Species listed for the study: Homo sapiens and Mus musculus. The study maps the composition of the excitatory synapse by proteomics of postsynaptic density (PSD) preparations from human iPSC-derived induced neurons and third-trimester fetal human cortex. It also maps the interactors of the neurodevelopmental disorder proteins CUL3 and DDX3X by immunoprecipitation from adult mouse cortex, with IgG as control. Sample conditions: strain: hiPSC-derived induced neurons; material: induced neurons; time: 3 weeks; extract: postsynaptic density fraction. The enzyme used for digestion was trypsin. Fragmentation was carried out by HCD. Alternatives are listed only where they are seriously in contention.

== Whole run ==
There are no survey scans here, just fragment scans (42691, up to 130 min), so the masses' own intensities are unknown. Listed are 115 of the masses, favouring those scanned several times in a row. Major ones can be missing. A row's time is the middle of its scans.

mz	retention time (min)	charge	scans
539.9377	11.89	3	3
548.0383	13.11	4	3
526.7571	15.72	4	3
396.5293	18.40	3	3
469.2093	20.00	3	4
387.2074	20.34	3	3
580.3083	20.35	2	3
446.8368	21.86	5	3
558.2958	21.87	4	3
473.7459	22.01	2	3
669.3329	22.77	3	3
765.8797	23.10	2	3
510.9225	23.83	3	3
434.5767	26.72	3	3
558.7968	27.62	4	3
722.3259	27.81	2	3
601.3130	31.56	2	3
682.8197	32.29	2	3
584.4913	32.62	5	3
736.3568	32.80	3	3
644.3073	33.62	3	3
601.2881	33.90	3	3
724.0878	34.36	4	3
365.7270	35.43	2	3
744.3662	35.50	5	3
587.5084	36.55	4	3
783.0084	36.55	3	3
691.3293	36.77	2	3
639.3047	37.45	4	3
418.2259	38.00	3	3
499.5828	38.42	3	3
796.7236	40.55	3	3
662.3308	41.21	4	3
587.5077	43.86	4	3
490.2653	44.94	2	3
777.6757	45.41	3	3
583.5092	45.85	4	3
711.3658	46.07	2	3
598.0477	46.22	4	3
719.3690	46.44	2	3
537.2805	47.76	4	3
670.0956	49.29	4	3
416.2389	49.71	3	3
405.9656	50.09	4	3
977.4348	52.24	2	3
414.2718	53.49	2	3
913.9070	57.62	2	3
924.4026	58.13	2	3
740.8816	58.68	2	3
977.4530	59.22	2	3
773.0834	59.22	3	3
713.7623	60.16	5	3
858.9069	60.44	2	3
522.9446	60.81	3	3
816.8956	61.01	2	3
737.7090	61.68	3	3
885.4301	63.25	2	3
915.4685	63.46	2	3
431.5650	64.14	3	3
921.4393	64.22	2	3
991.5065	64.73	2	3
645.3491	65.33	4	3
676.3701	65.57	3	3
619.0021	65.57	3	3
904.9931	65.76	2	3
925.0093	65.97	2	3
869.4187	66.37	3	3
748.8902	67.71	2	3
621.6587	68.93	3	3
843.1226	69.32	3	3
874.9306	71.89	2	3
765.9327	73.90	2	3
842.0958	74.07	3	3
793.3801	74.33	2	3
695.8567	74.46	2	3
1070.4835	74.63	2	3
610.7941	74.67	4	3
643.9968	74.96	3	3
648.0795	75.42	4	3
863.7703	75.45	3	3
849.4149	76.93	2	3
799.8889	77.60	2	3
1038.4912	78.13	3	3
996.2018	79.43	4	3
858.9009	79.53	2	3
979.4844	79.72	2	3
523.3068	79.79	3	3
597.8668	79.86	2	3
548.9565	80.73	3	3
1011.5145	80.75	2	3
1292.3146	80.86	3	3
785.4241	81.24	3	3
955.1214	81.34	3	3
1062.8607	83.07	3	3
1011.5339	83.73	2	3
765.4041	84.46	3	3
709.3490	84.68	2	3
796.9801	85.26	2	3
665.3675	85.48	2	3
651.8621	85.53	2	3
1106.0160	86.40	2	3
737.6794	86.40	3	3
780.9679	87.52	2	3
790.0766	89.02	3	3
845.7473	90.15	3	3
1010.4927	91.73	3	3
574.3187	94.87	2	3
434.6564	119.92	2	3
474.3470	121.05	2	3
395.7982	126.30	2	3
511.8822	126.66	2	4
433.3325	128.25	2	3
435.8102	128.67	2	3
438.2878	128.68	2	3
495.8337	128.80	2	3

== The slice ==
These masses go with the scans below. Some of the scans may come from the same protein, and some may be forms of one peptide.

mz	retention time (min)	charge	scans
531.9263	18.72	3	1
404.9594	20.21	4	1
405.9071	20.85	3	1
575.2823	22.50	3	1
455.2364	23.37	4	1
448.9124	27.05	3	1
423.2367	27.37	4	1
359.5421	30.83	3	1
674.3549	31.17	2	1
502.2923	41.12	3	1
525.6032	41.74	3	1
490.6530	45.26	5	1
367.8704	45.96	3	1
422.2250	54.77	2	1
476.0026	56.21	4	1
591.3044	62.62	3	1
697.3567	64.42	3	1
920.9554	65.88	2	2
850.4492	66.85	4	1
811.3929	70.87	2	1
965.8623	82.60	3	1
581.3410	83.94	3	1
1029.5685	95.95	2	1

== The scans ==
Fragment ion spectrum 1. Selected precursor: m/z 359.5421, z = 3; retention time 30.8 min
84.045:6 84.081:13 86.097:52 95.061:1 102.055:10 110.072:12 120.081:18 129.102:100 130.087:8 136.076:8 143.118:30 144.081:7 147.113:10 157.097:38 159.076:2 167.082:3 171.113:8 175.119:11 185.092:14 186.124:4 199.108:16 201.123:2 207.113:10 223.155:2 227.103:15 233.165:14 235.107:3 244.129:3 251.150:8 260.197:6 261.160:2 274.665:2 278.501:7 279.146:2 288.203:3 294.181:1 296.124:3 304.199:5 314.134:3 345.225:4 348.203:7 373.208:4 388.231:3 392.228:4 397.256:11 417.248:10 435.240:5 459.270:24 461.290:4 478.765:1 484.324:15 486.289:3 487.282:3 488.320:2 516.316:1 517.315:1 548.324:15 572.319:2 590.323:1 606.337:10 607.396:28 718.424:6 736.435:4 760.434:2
Potential peptides:
- GVSPEPIHLK - high
Labelled peaks:
  129.102 a2
  86.097 Imm-L/I
  157.097 b2
  607.396 y5
  199.108 PE-CO internal
  227.103 PE internal
  185.092 SP internal
  84.081 Imm-K-NH3
  110.072 Imm-H
  397.256 y3
  147.113 y1
  417.248 y7++
  102.055 Imm-E
  130.087 y1-NH3
  251.150 IH internal
  278.501 y7+++
  348.203 PIH internal
  718.424 y6-H2O
  84.045 Imm-E-H2O
  260.197 y2
  304.199 y5++
  736.435 y6
  461.290 PIHL internal
  244.129 b3
  314.134 SPE internal
  167.082 SP-H2O internal
  296.124 SPE-H2O internal
  223.155 IH-CO internal

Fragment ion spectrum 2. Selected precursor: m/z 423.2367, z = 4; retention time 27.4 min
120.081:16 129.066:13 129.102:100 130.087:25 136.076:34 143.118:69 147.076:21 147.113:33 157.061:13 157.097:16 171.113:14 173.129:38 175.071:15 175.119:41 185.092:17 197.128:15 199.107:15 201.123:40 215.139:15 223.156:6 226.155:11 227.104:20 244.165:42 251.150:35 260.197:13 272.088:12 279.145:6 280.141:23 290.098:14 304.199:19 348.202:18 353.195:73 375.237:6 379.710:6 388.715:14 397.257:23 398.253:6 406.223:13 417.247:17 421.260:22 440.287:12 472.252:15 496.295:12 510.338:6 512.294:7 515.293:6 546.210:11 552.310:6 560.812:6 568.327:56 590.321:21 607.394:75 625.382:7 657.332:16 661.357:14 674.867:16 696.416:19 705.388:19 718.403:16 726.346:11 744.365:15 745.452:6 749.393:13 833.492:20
Compared with scan 1, this peptide measures about 613.31 Da heavier. The peaks in common include that scan's y1, y2, y3, y5, y5++ and y7++.
Potential peptides:
- ISGNNKGVSPEPIHLK - fairly high
Labelled peaks:
  129.102 y1-H2O
  607.394 y5
  201.123 b2
  173.129 a2
  147.113 y1
  130.087 y1-NH3
  397.257 y3
  833.492 y7
  304.199 y5++
  348.202 PIH internal
  417.247 y7++
  260.197 y2
  510.338 y4

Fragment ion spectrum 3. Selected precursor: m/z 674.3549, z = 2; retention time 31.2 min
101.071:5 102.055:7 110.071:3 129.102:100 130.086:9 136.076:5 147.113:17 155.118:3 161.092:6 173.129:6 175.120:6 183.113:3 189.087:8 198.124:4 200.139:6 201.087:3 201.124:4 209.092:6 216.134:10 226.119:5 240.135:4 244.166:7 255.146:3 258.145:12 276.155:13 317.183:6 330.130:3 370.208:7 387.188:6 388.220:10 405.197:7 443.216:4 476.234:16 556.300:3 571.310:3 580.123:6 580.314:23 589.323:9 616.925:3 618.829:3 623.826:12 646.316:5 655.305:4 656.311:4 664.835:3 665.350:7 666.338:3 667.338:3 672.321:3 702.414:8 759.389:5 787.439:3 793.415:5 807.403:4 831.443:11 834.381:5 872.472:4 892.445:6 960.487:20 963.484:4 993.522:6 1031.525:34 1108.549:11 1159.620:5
Potential peptides:
- TSKAEELLAEEK - high
Labelled peaks:
  129.102 y1-H2O
  1031.525 y9
  580.314 y10++
  960.487 y8
  147.113 y1
  476.234 y4
  276.155 y2
  623.826 y11++
  258.145 y2-H2O
  831.443 y7
  388.220 b4
  216.134 SK internal
  130.086 y1-NH3
  589.323 y5
  189.087 b2
  665.350 precursor-H2O++
  102.055 Imm-E
  405.197 y3
  370.208 b4-H2O
  200.139 KA internal
  161.092 a2
  387.188 y3-H2O
  317.183 b3
  1159.620 y10
  759.389 b7
  443.216 AEEL internal
  872.472 b8
  198.124 SK-H2O internal
  571.310 y5-H2O
  201.087 AE internal
  330.130 AEE internal

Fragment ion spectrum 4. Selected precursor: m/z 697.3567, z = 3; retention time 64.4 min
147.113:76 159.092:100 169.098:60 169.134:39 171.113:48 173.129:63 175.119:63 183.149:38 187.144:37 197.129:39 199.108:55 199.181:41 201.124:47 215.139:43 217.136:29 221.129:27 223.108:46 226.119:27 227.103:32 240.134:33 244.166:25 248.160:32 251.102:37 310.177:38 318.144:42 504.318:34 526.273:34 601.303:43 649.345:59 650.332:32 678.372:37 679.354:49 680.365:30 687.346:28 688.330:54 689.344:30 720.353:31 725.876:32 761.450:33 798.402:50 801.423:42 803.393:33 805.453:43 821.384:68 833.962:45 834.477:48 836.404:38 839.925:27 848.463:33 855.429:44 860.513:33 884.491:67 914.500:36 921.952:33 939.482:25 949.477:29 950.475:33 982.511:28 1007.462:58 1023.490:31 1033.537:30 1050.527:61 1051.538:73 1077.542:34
Potential peptides:
- LPENKLEGTVWTEIDDTK picked at isotope +2 - medium
Labelled peaks:
  159.092 Imm-W
  147.113 y1
  821.384 y7
  1007.462 y8
  688.330 y12-H2O++
  183.149 a2
  678.372 b6-NH3
  803.393 y7-H2O
  248.160 y2
  720.353 y6
  982.511 b9

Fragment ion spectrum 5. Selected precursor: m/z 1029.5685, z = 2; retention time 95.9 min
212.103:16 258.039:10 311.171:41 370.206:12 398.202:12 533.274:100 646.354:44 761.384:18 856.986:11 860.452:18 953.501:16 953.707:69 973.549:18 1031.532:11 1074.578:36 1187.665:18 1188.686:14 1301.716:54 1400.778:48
Potential peptides:
- IFSPNVVNLTLVDLPGMTK - high
Labelled peaks:
  533.274 y5
  1301.716 y12
  1400.778 y13
  646.354 y6
  311.171 PNV internal
  1074.578 y10
  860.452 y8
  1187.665 y11
  761.384 y7
  212.103 PN internal
  398.202 SPNV internal

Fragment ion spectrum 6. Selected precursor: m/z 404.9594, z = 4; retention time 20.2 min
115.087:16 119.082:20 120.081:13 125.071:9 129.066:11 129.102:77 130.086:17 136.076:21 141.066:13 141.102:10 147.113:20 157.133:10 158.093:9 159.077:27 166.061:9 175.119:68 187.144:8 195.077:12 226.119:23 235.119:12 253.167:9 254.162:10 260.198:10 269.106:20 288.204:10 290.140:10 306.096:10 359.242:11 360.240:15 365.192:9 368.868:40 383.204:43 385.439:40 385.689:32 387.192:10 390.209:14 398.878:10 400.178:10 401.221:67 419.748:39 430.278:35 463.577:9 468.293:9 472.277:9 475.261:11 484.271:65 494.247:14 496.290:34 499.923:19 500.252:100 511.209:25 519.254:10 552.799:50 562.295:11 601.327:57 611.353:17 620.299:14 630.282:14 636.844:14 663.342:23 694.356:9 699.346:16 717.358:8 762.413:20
Potential peptides:
- TQDAPHEARPPLER - high
Labelled peaks:
  175.119 y1
  401.221 y10+++
  484.271 y8++
  601.327 y10++
  552.799 y9++
  368.868 y9+++
  419.748 y7++
  496.290 y4-H2O
  611.353 y5
  494.247 HEAR internal
  636.844 y11++
  475.261 y8-H2O++
  158.093 y1-NH3
  694.356 y12++

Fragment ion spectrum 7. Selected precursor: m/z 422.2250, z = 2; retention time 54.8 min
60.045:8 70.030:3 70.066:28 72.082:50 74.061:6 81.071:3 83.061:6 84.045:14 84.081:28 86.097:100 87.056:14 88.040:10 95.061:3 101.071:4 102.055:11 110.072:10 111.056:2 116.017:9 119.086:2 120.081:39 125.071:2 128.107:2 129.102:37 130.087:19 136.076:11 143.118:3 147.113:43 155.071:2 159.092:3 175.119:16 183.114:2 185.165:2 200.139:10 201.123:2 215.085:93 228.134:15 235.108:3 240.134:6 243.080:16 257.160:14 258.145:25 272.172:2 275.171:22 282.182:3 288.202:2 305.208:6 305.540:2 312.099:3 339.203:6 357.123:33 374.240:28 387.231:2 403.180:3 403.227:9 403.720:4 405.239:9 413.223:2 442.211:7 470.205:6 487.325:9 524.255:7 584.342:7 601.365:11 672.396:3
Potential peptides:
- C(+39.99)VNLVQK - medium
Labelled peaks:
  86.097 Imm-L/I
  215.085 a2
  72.082 Imm-V
  147.113 y1
  129.102 y1-H2O
  357.123 b3
  84.081 Imm-K-NH3
  374.240 y3
  258.145 y2-NH3
  275.171 y2
  130.087 y1-NH3
  243.080 b2
  228.134 NL internal
  87.056 Imm-N
  84.045 Imm-Q-NH3
  257.160 y2-H2O
  601.365 y5
  200.139 NL-CO internal
  487.325 y4
  116.017 a1
  442.211 a4
  584.342 y5-NH3
  470.205 b4
  101.071 Imm-Q

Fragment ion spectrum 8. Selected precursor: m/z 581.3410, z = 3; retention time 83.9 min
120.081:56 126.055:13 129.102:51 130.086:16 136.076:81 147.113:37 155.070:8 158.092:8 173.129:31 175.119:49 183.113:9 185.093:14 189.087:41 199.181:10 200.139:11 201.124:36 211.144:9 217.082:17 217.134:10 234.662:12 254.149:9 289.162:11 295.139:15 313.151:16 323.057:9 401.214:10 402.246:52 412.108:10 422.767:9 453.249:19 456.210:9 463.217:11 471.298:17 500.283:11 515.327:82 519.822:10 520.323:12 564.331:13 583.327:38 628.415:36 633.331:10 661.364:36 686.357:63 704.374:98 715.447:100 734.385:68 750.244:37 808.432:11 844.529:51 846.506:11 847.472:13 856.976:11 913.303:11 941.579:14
Potential peptides:
- GPGPLGPGAPPPLLFLNK - fairly high
Labelled peaks:
  704.374 b9
  686.357 b9-H2O
  120.081 Imm-F
  129.102 y1-H2O
  844.529 y7
  147.113 y1
  471.298 y8++
  130.086 y1-NH3
  941.579 y8
  520.323 y9++ isotope
  633.331 b8
  519.822 y9++
  422.767 y7++
Apparently also in the isolation window: M(+15.99)PC(+57.02)TEDYLSLILNR (3+), giving y1 175.119, y2 289.162, y3 402.246, y4 515.327, y5 628.415, y6 715.447, b6 750.244, b7 913.303

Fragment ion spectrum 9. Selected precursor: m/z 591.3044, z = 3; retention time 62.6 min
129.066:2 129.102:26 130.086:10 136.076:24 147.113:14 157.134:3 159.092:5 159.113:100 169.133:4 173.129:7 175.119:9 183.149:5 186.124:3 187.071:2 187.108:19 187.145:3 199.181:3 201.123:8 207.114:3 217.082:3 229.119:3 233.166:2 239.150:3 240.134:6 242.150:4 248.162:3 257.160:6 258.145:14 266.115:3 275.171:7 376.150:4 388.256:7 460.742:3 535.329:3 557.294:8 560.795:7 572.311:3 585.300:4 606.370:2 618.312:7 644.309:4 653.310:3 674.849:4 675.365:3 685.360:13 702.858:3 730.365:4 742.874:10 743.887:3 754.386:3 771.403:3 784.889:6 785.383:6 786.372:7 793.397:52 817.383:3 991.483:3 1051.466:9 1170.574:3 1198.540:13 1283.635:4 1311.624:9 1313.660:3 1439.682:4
Potential peptides:
- SVTDSIRDEYAFLQK - fairly high
Labelled peaks:
  159.113 a2
  793.397 y13++
  129.102 y1-H2O
  136.076 Imm-Y
  187.108 b2
  258.145 y2-NH3
  147.113 y1
  685.360 y11++
  130.086 y1-NH3
  742.874 y12++
  201.123 VT internal
  275.171 y2
  173.129 VT-CO internal
  388.256 y3
  257.160 y2-H2O
  785.383 y13-NH3++ isotope
  784.889 y13-NH3++
  585.300 y9++
  242.150 LQ internal
  217.082 TD internal
  535.329 y4

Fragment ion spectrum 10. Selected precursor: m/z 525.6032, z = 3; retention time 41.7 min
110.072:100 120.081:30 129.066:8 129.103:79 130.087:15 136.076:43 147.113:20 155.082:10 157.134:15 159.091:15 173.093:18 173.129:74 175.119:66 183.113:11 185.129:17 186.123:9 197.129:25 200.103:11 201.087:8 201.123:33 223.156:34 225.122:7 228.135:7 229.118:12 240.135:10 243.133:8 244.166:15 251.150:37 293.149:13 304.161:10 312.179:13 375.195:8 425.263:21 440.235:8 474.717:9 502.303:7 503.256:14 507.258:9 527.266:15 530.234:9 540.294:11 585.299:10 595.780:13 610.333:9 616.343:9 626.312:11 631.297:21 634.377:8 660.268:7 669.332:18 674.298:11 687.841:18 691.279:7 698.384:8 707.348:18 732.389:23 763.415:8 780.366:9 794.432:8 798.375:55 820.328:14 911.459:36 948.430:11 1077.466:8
Potential peptides:
- SLLALEKEEEEER - high
Labelled peaks:
  173.129 a2
  175.119 y1
  201.123 b2
  631.297 y10++
  687.841 y11++
  820.328 y6
  595.780 y9++
  183.113 b2-H2O
  948.430 y7
  304.161 y2
  530.234 y8-H2O++
  474.717 y7++
  1077.466 y8
  691.279 y5

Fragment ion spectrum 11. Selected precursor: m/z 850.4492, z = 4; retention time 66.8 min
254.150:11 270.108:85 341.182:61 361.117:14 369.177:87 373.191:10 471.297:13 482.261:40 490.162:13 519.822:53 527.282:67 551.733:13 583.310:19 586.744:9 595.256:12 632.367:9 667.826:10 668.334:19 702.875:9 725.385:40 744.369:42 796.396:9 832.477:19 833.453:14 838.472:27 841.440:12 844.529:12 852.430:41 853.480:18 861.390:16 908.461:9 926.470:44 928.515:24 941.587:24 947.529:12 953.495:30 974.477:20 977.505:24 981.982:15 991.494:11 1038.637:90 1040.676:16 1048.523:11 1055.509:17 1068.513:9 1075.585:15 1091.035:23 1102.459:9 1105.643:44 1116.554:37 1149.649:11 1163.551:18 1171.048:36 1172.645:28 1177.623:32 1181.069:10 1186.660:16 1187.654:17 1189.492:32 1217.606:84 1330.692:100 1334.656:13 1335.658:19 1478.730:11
Relative to scan 8, the neutral mass is about 1656.77 Da heavier. Recurring here: scan 8's y7, y8, y8++ and y9++.
Potential peptides:
- KPEEDSSSNQSPAATKGPGPLGPGAPPPLLFLNK - low
Labelled peaks:
  1038.637 y9
  341.182 PAAT internal
  519.822 y9++
  1105.643 y23++
  852.430 b27+++
  1189.492 b11
  941.587 y8
  551.733 b10++
  471.297 y8++
  844.529 y7
  595.256 b11++
  1149.649 y11-NH3
  1181.069 b25++
  632.367 y12++
  1068.513 b22++
  586.744 b11-NH3++
  1102.459 b10

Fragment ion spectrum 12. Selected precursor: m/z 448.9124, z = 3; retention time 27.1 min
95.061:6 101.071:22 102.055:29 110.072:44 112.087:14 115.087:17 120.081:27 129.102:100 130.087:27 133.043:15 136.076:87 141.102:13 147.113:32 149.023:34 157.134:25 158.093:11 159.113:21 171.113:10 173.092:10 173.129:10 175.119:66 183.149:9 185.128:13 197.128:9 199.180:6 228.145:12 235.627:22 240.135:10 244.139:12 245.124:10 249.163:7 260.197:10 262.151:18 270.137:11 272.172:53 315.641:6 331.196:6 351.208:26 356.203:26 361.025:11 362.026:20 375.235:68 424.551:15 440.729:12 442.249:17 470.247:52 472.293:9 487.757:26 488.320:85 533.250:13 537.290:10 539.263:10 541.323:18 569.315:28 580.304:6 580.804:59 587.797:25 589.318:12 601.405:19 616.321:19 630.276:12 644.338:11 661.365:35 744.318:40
Potential peptides:
- RAQNC(+57.02)NILLSR - high
Labelled peaks:
  488.320 y4
  375.235 y3
  175.119 y1
  470.247 b4
  744.318 b6
  356.203 b3
  101.071 Imm-Q
  235.627 b4++
  601.405 y5
  262.151 y2
  442.249 a4
  133.043 Imm-C(cam)
  112.087 Imm-R-NH3
  228.145 b2
  630.276 b5
  244.139 y2-H2O
  158.093 y1-NH3
  245.124 y2-NH3
  315.641 b5++

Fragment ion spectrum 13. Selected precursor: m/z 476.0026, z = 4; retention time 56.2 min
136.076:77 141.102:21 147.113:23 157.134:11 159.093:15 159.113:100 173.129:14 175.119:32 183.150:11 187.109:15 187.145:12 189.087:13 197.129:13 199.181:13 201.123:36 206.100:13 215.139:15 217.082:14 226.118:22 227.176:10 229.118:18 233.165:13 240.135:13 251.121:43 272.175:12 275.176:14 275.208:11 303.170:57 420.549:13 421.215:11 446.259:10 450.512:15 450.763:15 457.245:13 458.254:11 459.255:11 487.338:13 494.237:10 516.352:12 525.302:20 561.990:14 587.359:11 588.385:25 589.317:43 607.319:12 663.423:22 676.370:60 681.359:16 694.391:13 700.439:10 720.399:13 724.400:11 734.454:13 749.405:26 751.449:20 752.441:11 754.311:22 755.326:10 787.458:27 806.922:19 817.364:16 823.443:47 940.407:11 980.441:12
Potential peptides:
- SVTDSIRDEYAFLQKK picked at isotope +1 - fairly high
Labelled peaks:
  159.113 a2
  136.076 Imm-Y
  749.405 y12++
  147.113 y1
  663.423 y5
  806.922 y13++
  187.109 b2
  734.454 y6
  516.352 y4
  275.208 y2

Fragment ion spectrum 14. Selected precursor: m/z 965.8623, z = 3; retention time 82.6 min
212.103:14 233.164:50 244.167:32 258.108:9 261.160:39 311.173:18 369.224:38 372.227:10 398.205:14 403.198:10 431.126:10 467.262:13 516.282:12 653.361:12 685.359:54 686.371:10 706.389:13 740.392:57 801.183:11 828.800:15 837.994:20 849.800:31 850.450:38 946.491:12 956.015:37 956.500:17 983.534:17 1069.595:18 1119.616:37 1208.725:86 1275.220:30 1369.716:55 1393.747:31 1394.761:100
Potential peptides:
- IFSPNVVNLTLVDLPGM(+15.99)TKVPVGDQPK picked at isotope +1 - low
- IFSPNVVN(+0.98)LTLVDLPGM(+15.99)TKVPVGDQPK - very low
- IFSPN(+0.98)VVNLTLVDLPGM(+15.99)TKVPVGDQPK - very low
A deamidated peptide is hard to tell from a heavier isotope of the unmodified one.
Labelled peaks for the first candidate:
  1394.761 b13-H2O
  740.392 y7
  1369.716 y13
  685.359 y13++
  233.164 a2
  261.160 b2
  956.015 y18++
  244.167 y2
  849.800 y24+++
  1069.595 y20++
  311.173 PNV internal
  398.205 SPNV internal
  212.103 PN internal
  653.361 y13-CH4SO++
  372.227 y3

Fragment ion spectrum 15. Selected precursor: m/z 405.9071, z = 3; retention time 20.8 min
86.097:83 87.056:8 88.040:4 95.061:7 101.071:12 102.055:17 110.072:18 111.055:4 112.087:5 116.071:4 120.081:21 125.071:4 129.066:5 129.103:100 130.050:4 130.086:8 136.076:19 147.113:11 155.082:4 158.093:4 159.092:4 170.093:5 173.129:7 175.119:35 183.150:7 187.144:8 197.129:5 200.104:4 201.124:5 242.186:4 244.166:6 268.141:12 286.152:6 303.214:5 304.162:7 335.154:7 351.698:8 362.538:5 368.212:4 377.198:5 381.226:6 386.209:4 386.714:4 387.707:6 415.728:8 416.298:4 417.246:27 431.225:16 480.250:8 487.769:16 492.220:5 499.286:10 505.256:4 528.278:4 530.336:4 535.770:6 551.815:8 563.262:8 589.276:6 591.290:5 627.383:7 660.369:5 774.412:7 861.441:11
Potential peptides:
- LKLSNDEIKR - high
Labelled peaks:
  86.097 Imm-L/I
  175.119 y1
  102.055 Imm-E
  431.225 y7++
  487.769 y8++
  861.441 y7
  551.815 y9++
  87.056 Imm-N
  774.412 y6
  387.707 y6++
  112.087 Imm-R-NH3
  303.214 y2
  660.369 y5
  88.040 Imm-D
  242.186 b2
  158.093 y1-NH3
  416.298 y3
  368.212 y9+++

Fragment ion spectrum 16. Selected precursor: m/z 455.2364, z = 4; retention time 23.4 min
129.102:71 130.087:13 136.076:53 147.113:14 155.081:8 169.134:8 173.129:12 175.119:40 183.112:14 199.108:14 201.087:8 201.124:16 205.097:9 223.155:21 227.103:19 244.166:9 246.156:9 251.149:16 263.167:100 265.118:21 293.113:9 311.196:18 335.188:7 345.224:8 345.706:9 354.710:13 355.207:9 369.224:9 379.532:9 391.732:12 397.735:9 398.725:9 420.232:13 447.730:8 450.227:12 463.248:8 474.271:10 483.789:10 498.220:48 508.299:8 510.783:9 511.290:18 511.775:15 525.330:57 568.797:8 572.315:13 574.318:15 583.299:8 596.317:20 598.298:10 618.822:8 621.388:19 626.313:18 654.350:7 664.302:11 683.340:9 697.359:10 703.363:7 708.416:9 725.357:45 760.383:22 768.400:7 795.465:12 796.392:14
Potential peptides:
- ARPEAAEAPEGVDPPRR - fairly high
Labelled peaks:
  263.167 y4++
  525.330 y4
  498.220 PEAAE internal
  725.357 b7
  175.119 y1
  596.317 b6
  511.775 y9++
  796.392 b8
  697.359 a7
  398.725 y7++
  463.248 y8++
  508.299 y4-NH3
  768.400 a8

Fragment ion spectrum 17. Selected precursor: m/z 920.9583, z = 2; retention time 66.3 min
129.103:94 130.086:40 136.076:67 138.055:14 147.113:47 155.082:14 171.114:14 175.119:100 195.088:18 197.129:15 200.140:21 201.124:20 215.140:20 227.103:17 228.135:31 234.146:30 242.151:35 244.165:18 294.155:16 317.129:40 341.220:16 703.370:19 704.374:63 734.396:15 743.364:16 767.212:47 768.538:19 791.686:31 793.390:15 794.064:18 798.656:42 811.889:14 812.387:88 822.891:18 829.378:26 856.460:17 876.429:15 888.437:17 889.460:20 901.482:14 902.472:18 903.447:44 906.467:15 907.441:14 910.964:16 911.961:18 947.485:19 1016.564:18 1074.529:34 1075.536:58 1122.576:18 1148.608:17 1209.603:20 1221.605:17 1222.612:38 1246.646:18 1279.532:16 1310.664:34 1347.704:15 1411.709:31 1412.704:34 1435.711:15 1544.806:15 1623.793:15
Potential peptides:
- MGQLTTSGAM(+15.99)LANVFQR - fairly high
Labelled peaks:
  175.119 y1
  317.129 b3
  1412.704 y13 isotope
  1310.664 y12
  1411.709 y13
  1209.603 y11
  1122.576 y10
  911.961 precursor-H2O++
  1347.704 y13-CH4SO
  734.396 y6

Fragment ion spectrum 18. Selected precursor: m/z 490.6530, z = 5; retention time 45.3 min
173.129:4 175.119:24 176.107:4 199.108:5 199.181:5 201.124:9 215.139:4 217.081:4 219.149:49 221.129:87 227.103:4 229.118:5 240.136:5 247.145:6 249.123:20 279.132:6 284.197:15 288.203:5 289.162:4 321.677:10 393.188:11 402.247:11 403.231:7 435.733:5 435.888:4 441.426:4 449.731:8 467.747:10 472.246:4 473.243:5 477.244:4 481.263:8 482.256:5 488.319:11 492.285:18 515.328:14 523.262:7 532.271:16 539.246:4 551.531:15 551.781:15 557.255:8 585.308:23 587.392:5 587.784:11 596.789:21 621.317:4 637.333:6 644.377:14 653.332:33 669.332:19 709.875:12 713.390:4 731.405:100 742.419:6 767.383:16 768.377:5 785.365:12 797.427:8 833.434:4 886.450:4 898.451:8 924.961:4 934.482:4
Potential peptides:
- FVPEKSDIDLLEEHKHELDR - high
Labelled peaks:
  219.149 a2
  653.332 y10++
  175.119 y1
  596.789 y9++
  669.332 y5
  767.383 y12++
  532.271 y4
  709.875 y11++
  587.784 y9-H2O++
  467.747 y7++
  557.255 PEKSD internal
  797.427 y6
  523.262 y8-H2O++
  403.231 y3
  247.145 b2
  473.243 b4
  435.888 y10+++
  924.961 y15++
  441.426 y18^5
  934.482 y7
Apparently also in the isolation window: TFSEILNR (2+), giving b2 249.123, y2 289.162, y3 402.247, y4 515.328, y5 644.377, y6 731.405

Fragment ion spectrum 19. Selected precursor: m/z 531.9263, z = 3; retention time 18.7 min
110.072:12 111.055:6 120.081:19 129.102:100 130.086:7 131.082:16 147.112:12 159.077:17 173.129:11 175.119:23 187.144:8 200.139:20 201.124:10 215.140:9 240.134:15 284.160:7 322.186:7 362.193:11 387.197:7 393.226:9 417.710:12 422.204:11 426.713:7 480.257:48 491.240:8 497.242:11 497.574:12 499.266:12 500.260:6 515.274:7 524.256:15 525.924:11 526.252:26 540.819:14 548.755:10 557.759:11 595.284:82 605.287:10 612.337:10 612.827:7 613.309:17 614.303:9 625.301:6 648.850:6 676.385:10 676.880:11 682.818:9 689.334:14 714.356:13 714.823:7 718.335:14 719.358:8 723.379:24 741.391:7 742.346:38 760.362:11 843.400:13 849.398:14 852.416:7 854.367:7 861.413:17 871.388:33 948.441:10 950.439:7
Potential peptides:
- NIRDNEEKDSAFR - high
Labelled peaks:
  595.284 y5
  480.257 y4
  742.346 b6
  871.388 b7
  526.252 precursor-NH3+++
  723.379 y6
  175.119 y1
  200.139 a2
  120.081 Imm-F
  159.077 SA internal
  613.309 b5
  131.082 SA-CO internal
  843.400 a7
  714.356 a6
  417.710 y7-H2O++
  499.266 b4
  362.193 y6++
  525.924 precursor-H2O+++
  557.759 b9++
  548.755 b9-H2O++
  393.226 y3
  491.240 y8++
  852.416 y7
  854.367 b7-NH3
  322.186 y2
  426.713 y7++

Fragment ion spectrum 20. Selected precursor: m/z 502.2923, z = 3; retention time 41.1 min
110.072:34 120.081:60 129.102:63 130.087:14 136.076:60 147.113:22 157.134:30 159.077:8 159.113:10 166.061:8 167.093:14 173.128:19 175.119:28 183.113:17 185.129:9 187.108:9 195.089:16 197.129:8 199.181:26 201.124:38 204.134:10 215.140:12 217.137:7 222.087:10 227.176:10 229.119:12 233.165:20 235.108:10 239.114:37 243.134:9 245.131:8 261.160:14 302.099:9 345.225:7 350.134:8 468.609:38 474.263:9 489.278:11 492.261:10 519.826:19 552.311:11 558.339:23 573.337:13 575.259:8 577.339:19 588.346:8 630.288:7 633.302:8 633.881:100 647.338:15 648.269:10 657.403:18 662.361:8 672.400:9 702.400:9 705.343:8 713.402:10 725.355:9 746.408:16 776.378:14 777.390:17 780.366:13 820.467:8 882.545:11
Potential peptides:
- THLDRPLVVELGR - high
Labelled peaks:
  633.881 y11++
  468.609 y12+++
  239.114 b2
  110.072 Imm-H
  175.119 y1
  519.826 y9++
  577.339 y10++
  573.337 y5
  882.545 y8
  474.263 y4
  672.400 y6
  345.225 y3

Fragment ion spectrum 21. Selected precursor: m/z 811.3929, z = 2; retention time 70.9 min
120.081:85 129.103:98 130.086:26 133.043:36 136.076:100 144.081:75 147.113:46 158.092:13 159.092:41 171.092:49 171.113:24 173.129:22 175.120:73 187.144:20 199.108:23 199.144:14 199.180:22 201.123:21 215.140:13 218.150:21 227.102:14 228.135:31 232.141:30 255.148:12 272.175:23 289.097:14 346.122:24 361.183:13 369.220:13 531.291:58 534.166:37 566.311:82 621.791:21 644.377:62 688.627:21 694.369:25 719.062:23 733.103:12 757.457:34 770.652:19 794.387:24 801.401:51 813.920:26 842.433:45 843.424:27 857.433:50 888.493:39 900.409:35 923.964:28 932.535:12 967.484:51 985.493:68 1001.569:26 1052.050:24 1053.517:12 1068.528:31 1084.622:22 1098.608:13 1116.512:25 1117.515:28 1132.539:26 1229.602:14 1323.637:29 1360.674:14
Potential peptides:
- NAC(+57.02)QM(+15.99)LMILGLEGR - fairly high
Labelled peaks:
  175.120 y1
  644.377 y6
  531.291 y5
  888.493 y8
  133.043 Imm-C(cam)
  757.457 y7
  232.141 y2
  1001.569 y9
  346.122 b3
  1084.622 y10-CH4SO
  361.183 y3
  158.092 a2

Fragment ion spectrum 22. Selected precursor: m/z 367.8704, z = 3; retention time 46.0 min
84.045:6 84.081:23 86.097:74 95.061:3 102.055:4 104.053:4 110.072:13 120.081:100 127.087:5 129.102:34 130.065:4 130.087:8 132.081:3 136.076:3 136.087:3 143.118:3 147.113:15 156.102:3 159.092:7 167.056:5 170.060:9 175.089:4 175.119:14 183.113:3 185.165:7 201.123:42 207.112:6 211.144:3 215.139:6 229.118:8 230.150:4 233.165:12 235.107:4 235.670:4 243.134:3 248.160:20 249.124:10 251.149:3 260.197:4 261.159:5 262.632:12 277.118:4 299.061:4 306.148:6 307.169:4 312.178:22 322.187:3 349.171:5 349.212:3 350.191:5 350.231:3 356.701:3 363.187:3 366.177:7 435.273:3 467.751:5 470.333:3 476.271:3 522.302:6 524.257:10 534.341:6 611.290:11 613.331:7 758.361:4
Potential peptides:
- FELVHIDTK - high
Labelled peaks:
  120.081 Imm-F
  86.097 Imm-L/I
  201.123 ID-CO internal
  129.102 y1-H2O
  84.081 Imm-K-NH3
  248.160 y2
  147.113 y1
  110.072 Imm-H
  249.124 a2
  130.087 y1-NH3
  229.118 ID internal
  366.177 HID internal
  613.331 y5
  215.139 EL-CO internal
  84.045 Imm-E-H2O
  102.055 Imm-E
  307.169 y5++
  277.118 b2
  230.150 y2-H2O
  363.187 y3
  356.701 y6++
  251.149 HI internal
  476.271 y4
  243.134 EL internal

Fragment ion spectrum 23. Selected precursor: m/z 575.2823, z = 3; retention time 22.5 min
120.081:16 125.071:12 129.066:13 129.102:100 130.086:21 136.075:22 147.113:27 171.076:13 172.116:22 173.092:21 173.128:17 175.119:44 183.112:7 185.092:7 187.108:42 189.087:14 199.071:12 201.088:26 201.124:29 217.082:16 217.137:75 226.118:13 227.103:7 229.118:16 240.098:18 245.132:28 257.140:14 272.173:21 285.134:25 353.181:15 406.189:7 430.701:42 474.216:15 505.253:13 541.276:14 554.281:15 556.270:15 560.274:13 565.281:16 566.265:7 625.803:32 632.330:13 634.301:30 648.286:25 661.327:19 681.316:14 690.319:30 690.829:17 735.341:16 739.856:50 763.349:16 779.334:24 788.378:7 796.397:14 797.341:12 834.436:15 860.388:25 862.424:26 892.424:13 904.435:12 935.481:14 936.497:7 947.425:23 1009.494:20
Potential peptides:
- MLVESGTTDKTSSPNR picked at isotope +1 - high
Labelled peaks:
  217.137 a2
  739.856 y14++
  175.119 y1
  625.803 b12++
  690.319 y13++
  245.132 b2
  661.327 y6
  796.397 y15++
  681.316 y13-H2O++
  560.274 b5

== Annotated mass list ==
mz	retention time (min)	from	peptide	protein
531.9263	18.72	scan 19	NIRDNEEKDSAFR	TNPO1 (or a close relative)
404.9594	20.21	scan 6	TQDAPHEARPPLER	CACNA1B
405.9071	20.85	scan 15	LKLSNDEIKR	DAAM1
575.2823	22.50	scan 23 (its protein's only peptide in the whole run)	MLVESGTTDKTSSPNR picked at isotope +1	HERC2 (rests on one peptide)
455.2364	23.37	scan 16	ARPEAAEAPEGVDPPRR	CACNA1B
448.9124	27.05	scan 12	RAQNC(+57.02)NILLSR	DAAM1
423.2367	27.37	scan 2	ISGNNKGVSPEPIHLK	DNM1L
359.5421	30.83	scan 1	GVSPEPIHLK	DNM1L
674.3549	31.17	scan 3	TSKAEELLAEEK	DNM1L
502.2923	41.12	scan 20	THLDRPLVVELGR	CACNA1B
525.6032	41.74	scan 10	SLLALEKEEEEER	DAAM1
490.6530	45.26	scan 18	FVPEKSDIDLLEEHKHELDR	DAAM1
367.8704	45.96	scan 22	FELVHIDTK	DAAM1
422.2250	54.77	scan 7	C(+39.99)VNLVQK (uncertain)	TNPO1, if the peptide is right
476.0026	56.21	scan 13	SVTDSIRDEYAFLQKK picked at isotope +1	DNM1L
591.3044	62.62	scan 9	SVTDSIRDEYAFLQK	DNM1L
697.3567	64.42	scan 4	LPENKLEGTVWTEIDDTK picked at isotope +2 (uncertain)	DAAM1, if the peptide is right
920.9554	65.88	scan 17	MGQLTTSGAM(+15.99)LANVFQR	RELCH
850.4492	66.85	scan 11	KPEEDSSSNQSPAATKGPGPLGPGAPPPLLFLNK (uncertain)	RTN1, if the peptide is right
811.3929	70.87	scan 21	NAC(+57.02)QM(+15.99)LMILGLEGR	CUL3
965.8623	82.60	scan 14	IFSPNVVNLTLVDLPGM(+15.99)TKVPVGDQPK picked at isotope +1 (uncertain)	DNM1L
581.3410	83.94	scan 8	GPGPLGPGAPPPLLFLNK	RTN1
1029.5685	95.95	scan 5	IFSPNVVNLTLVDLPGMTK	DNM1L

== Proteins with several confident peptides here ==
- Scans 1, 2, 3, 5, 9, 13 and 14: 7 peptides of Dynamin-1-like protein (DNM1L, O00429). These scans cover residues 118-160, 257-272 and 595-606 of its 736 residues.
- Scans 6, 16 and 20: 3 peptides of Voltage-dependent N-type calcium channel subunit alpha-1B (CACNA1B, Q00975). These scans cover residues 811-823, 834-850 and 1944-1957 of its 2339 residues.
- Scans 10, 12, 15, 18 and 22: 5 peptides of Disheveled-associated activator of morphogenesis 1 (DAAM1, Q9Y4D1). These scans cover residues 118-130, 350-358, 692-712 and 734-753 of its 1078 residues. Scan 4 may belong here too.